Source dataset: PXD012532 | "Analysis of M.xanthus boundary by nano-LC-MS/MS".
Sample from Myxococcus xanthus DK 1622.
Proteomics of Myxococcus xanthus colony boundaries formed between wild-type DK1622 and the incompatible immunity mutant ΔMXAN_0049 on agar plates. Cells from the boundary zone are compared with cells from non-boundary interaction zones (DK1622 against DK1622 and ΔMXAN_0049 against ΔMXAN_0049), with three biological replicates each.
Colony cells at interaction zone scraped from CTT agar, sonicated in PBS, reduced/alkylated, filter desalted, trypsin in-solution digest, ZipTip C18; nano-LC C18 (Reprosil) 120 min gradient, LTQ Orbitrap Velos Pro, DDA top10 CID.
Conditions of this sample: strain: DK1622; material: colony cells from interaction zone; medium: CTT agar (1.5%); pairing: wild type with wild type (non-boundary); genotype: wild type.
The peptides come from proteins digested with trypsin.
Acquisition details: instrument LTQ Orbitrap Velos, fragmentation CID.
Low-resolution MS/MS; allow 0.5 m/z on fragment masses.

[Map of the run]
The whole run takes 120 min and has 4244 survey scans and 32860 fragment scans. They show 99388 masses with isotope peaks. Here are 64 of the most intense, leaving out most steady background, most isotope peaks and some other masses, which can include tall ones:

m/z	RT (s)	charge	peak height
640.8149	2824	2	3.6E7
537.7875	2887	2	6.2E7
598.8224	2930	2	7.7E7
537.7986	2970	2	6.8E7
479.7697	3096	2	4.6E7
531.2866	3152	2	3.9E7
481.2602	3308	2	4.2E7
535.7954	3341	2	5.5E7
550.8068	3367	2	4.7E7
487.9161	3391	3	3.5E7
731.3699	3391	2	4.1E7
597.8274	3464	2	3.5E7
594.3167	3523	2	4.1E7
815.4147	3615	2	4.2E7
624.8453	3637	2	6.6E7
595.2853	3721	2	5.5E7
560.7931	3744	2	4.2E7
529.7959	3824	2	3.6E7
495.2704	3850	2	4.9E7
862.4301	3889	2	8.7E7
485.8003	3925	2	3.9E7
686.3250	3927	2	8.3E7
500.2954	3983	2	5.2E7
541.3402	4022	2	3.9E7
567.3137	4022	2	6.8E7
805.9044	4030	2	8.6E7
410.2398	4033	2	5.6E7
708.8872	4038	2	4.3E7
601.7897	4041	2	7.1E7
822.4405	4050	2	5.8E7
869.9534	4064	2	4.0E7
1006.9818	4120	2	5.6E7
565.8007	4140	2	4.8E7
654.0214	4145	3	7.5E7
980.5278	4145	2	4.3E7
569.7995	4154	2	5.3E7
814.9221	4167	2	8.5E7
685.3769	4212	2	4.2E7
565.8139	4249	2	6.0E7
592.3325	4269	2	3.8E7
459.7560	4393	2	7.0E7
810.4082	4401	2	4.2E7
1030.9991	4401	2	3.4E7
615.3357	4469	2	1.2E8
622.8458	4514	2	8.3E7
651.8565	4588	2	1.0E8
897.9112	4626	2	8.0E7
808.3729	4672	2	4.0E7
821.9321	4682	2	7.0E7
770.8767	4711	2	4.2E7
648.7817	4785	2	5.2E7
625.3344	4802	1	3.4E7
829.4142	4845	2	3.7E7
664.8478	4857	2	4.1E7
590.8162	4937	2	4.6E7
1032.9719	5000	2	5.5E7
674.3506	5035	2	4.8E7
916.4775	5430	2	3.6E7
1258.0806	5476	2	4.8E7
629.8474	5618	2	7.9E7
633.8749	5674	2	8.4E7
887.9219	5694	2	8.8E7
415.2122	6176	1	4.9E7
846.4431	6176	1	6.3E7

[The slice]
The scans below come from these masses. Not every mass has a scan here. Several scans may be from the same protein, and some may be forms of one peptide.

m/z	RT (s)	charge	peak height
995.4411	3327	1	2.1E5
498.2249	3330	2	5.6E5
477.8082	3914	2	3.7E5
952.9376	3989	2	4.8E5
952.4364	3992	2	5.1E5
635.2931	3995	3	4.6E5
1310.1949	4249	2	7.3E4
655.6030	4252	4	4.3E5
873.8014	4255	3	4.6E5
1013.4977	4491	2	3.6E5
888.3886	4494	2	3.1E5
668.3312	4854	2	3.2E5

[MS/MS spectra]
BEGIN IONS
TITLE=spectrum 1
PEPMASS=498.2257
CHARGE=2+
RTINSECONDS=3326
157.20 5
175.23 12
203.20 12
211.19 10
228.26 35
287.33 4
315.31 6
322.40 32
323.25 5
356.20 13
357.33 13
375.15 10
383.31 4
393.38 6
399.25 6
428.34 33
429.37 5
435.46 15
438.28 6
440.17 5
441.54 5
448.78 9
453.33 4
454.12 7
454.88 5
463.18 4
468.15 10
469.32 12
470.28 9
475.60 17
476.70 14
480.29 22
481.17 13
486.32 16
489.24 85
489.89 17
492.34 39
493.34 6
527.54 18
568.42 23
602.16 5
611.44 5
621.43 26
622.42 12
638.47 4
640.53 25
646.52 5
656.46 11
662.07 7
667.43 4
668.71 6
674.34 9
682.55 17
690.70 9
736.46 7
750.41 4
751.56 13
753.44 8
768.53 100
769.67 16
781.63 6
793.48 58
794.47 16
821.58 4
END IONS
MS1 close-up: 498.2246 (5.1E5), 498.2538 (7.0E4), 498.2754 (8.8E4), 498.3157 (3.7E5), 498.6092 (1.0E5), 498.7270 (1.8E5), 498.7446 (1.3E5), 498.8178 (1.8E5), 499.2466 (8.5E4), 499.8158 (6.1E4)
Matched peaks: 489.24 precursor-H2O++; 793.48 y7; 492.34 y4; 322.40 y2; 621.43 y5; 794.47 y7 isotope; 486.32 b5-H2O; 435.46 y3; 622.42 y5 isotope; 203.20 b2; 175.23 y1; 375.15 b4; 674.34 b7; 736.46 y6; 493.34 y4 isotope; 157.20 y1-H2O
Best hit: SDGDEGLFR
How sure: 0.99
From: Beta-alanyl-CoA:ammonia lyase (MXAN_4385, Q1D465)

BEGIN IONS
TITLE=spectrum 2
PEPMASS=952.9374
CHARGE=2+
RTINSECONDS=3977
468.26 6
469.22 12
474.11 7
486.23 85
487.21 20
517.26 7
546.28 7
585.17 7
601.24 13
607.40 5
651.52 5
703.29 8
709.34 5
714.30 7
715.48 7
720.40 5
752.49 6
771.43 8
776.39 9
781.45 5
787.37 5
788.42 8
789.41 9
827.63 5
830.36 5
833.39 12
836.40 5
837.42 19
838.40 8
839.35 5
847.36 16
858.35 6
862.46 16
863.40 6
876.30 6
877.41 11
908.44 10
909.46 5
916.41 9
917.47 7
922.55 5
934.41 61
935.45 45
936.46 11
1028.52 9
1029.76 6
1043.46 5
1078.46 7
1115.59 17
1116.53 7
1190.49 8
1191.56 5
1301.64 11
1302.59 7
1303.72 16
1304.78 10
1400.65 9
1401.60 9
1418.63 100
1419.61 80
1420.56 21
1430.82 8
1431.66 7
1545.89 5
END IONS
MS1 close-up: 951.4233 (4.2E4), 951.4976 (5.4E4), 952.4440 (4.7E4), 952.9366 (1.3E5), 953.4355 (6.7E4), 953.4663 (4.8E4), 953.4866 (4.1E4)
Matched peaks: 1418.63 b13; 486.23 y5; 1419.61 b13 isotope; 487.21 y5 isotope; 1115.59 y12; 1303.72 b12; 601.24 y6; 469.22 y5-NH3; 1301.64 y13; 1304.78 b12 isotope; 1401.60 b13-NH3; 789.41 b6; 1028.52 y11; 916.41 b8-NH3; 1400.65 b13-H2O; 1190.49 b11; 1430.82 y14; 771.43 b6-H2O; 1431.66 y14 isotope; 1116.53 y12 isotope; 585.17 b5-H2O; 474.11 b4; 714.30 y7; 1302.59 y13 isotope; 468.26 y5-H2O; 876.30 b7; 858.35 b7-H2O; 651.52 y13++; 1191.56 b11 isotope
Best hit: KDDDEWSGGSILDPANGK picked at isotope +1
How sure: 0.99
From: DUF2147 domain-containing protein (MXAN_2208, Q1DA93)

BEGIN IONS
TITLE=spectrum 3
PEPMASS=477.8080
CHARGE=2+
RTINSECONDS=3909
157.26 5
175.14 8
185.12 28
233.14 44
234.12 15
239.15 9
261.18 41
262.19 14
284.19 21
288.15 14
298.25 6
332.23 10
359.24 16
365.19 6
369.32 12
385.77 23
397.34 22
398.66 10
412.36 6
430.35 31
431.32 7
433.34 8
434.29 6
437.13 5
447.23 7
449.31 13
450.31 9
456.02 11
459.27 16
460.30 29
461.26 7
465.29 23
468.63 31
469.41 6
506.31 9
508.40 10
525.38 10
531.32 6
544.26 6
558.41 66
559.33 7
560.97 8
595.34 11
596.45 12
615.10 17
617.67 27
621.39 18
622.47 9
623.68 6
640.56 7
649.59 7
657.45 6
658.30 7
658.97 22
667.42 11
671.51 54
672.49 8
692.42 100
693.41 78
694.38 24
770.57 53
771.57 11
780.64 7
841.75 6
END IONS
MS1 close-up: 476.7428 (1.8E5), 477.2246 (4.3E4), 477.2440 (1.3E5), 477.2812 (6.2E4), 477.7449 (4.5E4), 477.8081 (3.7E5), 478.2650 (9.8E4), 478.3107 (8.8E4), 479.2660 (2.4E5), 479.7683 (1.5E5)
Matched peaks: 558.41 y5; 671.51 y6; 770.57 y7; 430.35 y4; 468.63 precursor-H2O++; 185.12 b2; 385.77 y7++; 397.34 b4; 284.19 b3; 359.24 y3; 288.15 y2; 369.32 a4; 596.45 b6; 771.57 y7 isotope; 667.42 b7; 525.38 b5; 508.40 b5-NH3; 672.49 y6 isotope; 175.14 y1; 649.59 b7-H2O; 780.64 b8; 431.32 y4 isotope; 559.33 y5 isotope; 412.36 y4-H2O
Best hit: LAVIQAALR
How sure: 0.99
From: NADH-ubiquinone/plastoquinone oxidoreductase family protein (MXAN_3861, Q1D5N2)

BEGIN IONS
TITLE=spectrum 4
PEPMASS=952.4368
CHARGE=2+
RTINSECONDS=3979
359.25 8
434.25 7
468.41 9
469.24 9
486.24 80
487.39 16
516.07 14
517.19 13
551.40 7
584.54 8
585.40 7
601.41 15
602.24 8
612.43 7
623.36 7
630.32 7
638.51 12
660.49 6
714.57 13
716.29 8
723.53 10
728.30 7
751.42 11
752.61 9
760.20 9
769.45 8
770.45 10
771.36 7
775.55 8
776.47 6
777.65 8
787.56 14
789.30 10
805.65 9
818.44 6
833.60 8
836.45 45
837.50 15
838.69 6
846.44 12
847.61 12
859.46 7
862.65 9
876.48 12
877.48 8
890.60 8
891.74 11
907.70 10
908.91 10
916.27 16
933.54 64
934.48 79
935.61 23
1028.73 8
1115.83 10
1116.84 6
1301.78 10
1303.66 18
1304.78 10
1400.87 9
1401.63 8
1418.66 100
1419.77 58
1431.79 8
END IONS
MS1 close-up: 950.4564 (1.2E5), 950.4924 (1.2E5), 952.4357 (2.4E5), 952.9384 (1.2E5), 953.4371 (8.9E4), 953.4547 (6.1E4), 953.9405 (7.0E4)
Matched peaks: 1418.66 b13; 486.24 y5; 933.54 b8; 1419.77 b13 isotope; 1303.66 b12; 916.27 b8-NH3; 487.39 y5 isotope; 601.41 y6; 714.57 y7; 876.48 b7; 1115.83 y12; 1304.78 b12 isotope; 789.30 b6; 1301.78 y13; 468.41 y5-H2O; 716.29 y14++; 1028.73 y11; 359.25 b3; 877.48 b7 isotope; 859.46 b7-NH3; 1116.84 y12 isotope
Best hit: KDDDEWSGGSILDPANGK
How sure: 0.99
From: DUF2147 domain-containing protein (MXAN_2208, Q1DA93)

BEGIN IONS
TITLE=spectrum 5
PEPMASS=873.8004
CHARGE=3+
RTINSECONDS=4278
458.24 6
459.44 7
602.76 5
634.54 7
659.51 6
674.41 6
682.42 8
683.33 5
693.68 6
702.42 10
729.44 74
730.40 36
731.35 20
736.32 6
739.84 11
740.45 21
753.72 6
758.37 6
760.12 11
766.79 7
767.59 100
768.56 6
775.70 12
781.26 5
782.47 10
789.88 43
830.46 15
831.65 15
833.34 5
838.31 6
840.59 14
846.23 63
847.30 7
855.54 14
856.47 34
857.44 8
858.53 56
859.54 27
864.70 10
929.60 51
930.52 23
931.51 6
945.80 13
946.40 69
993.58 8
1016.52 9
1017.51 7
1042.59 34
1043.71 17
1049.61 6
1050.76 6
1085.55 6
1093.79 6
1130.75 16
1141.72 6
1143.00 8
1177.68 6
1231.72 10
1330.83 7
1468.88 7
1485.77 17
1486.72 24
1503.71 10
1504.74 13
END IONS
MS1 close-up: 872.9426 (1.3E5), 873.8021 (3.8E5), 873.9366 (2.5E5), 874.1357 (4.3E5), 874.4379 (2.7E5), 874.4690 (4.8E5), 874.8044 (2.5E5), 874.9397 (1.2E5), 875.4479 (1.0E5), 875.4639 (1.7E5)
Matched peaks: 729.44 y6; 946.40 b18++; 846.23 b16++; 858.53 y7; 929.60 y8; 789.88 b15++; 730.40 y6 isotope; 1042.59 y9; 859.54 y7 isotope; 930.52 y8 isotope; 1485.77 y14; 1043.71 y9 isotope; 739.84 b14++; 682.42 b13++; 1093.79 b21++; 1141.72 y10
Best hit: VIKPRPDVNDSAADVLAEPVVVC[+57.0215]R
How sure: 0.90
From: Beta-alanyl-CoA:ammonia lyase (MXAN_4385, Q1D465)

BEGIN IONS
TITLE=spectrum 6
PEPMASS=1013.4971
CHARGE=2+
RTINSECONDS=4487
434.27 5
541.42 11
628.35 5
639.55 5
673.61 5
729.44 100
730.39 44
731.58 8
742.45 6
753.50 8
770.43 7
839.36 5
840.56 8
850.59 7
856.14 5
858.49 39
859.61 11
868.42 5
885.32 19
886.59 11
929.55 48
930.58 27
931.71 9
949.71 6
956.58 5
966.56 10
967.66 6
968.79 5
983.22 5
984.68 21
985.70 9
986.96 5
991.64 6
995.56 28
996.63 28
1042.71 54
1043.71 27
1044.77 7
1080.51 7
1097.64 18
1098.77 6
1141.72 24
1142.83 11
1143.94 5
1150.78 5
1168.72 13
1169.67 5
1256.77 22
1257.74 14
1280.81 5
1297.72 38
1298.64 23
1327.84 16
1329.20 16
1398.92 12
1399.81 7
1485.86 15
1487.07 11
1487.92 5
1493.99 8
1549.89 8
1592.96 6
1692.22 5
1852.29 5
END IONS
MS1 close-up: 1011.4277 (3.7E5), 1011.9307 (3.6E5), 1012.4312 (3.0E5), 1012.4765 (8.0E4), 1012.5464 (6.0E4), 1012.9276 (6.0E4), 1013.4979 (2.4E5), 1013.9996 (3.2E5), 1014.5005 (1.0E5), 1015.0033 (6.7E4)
Relative to scan 5, the neutral mass is about 593.40 Da lighter. Recurring here: that scan's y6, y7, y8, y9, y10 and y14.
Matched peaks: 729.44 y6; 1042.71 y9; 929.55 y8; 730.39 y6 isotope; 858.49 y7; 1297.72 b13; 930.58 y8 isotope; 1043.71 y9 isotope; 1141.72 y10; 1298.64 b13 isotope; 1256.77 y11; 984.68 b10; 885.32 b9; 1097.64 b11; 1327.84 y12; 1485.86 y14; 1257.74 y11 isotope; 1168.72 b12; 1398.92 y13; 1142.83 y10 isotope; 859.61 y7 isotope; 541.42 b5; 966.56 b10-H2O; 985.70 b10 isotope; 1493.99 b15; 840.56 y7-H2O; 753.50 b8-NH3; 770.43 b8; 1080.51 b11-NH3; 1399.81 y13 isotope; 967.66 b10-H2O isotope; 742.45 a8; 1592.96 b16; 1098.77 b11 isotope; 628.35 b6; 868.42 b9-NH3; 434.27 y3; 1169.67 b12 isotope; 1280.81 b13-NH3; 1150.78 b12-H2O
Best hit: PDVNDSAADVLAEPVVVC[+57.0215]R
How sure: 0.99
From: Beta-alanyl-CoA:ammonia lyase (MXAN_4385, Q1D465)

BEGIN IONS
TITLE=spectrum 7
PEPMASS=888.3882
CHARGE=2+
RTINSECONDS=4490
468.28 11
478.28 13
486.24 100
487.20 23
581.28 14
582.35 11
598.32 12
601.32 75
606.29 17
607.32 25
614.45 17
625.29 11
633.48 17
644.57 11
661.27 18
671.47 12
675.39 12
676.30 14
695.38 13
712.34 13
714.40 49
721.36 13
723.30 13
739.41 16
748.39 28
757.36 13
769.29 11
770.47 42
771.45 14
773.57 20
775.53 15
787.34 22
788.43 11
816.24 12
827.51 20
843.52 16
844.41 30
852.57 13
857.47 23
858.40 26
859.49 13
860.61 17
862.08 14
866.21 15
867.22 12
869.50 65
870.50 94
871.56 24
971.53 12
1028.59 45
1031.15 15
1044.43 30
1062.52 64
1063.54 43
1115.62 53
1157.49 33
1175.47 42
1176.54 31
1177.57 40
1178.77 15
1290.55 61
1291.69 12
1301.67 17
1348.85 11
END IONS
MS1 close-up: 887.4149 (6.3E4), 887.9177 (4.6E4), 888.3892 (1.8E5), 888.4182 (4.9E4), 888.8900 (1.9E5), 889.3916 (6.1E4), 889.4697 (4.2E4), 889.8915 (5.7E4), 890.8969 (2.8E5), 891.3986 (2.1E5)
Compared with scan 4, the neutral mass is about 128.10 Da lighter. The peaks in common include scan 4's y5, y6, y7, y11, y12 and y13. Moved by the same mass: that scan's b6 to 661.27 (b5 here), b7 to 748.39 (b6 here), b12 to 1175.47 (b11 here), b13 to 1290.55 (b12 here).
Matched peaks: 486.24 y5; 601.32 y6; 1062.52 b10; 1290.55 b12; 1115.62 y12; 714.40 y7; 1028.59 y11; 1063.54 b10 isotope; 1175.47 b11; 1157.49 b11-H2O; 1176.54 b11 isotope; 1044.43 b10-H2O; 844.41 b8-H2O; 748.39 b6; 487.20 y5 isotope; 787.34 b7-H2O; 827.51 y8; 773.57 y15++; 661.27 b5; 1301.67 y13; 971.53 y10; 1291.69 b12 isotope; 788.43 b7-H2O isotope; 468.28 y5-H2O
Best hit: DDDEWSGGSILDPANGK
How sure: 0.99
From: DUF2147 domain-containing protein (MXAN_2208, Q1DA93)

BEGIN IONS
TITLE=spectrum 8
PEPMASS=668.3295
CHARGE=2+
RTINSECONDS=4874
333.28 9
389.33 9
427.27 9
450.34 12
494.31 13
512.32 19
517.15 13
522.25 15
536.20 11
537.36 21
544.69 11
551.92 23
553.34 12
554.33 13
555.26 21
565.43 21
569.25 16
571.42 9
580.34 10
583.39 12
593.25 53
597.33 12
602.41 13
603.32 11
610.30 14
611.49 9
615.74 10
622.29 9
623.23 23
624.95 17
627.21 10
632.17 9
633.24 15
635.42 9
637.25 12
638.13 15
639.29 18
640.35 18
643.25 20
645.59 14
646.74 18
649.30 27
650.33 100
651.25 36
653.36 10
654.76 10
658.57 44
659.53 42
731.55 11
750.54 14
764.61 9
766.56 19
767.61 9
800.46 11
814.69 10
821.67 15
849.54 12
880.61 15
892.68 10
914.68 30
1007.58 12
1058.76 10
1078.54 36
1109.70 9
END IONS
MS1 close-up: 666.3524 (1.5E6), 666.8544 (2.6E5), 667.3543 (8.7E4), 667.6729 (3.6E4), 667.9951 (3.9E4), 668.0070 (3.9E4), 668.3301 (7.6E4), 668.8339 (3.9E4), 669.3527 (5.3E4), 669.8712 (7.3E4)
Matched peaks: 1078.54 y10; 750.54 y6; 1007.58 y9; 389.33 y3; 635.42 y5
Best hit: WAADAADFVLEK
How sure: 0.90
From: Spermatogenesis-associated protein 20-like TRX domain-containing protein (MXAN_5954, Q1CZT2)

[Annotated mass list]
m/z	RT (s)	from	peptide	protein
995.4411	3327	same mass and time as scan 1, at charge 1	SDGDEGLFR	Beta-alanyl-CoA:ammonia lyase (Q1D465)
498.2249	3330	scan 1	SDGDEGLFR	Beta-alanyl-CoA:ammonia lyase (Q1D465)
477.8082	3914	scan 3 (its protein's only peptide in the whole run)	LAVIQAALR	NADH-ubiquinone/plastoquinone oxidoreductase family protein (Q1D5N2) (rests on one peptide)
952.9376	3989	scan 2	KDDDEWSGGSILDPANGK picked at isotope +1	DUF2147 domain-containing protein (Q1DA93)
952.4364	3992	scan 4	KDDDEWSGGSILDPANGK	DUF2147 domain-containing protein (Q1DA93)
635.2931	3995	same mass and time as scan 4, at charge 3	KDDDEWSGGSILDPANGK	DUF2147 domain-containing protein (Q1DA93)
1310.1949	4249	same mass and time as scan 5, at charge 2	VIKPRPDVNDSAADVLAEPVVVC[+57.0215]R	Beta-alanyl-CoA:ammonia lyase (Q1D465)
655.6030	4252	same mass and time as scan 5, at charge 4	VIKPRPDVNDSAADVLAEPVVVC[+57.0215]R	Beta-alanyl-CoA:ammonia lyase (Q1D465)
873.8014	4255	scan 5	VIKPRPDVNDSAADVLAEPVVVC[+57.0215]R	Beta-alanyl-CoA:ammonia lyase (Q1D465)
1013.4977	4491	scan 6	PDVNDSAADVLAEPVVVC[+57.0215]R	Beta-alanyl-CoA:ammonia lyase (Q1D465)
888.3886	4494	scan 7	DDDEWSGGSILDPANGK	DUF2147 domain-containing protein (Q1DA93)
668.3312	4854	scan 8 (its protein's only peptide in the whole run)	WAADAADFVLEK	Spermatogenesis-associated protein 20-like TRX domain-containing protein (Q1CZT2) (rests on one peptide)

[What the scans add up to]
- Scans 1, 5 and 6: 3 peptides of Beta-alanyl-CoA:ammonia lyase (MXAN_4385, Q1D465). These scans cover residues 45-53 and 93-116 of its 132 residues.
- Scans 2, 4 and 7: 2 peptides of DUF2147 domain-containing protein (MXAN_2208, Q1DA93). These scans cover residues 102-119 of its 155 residues.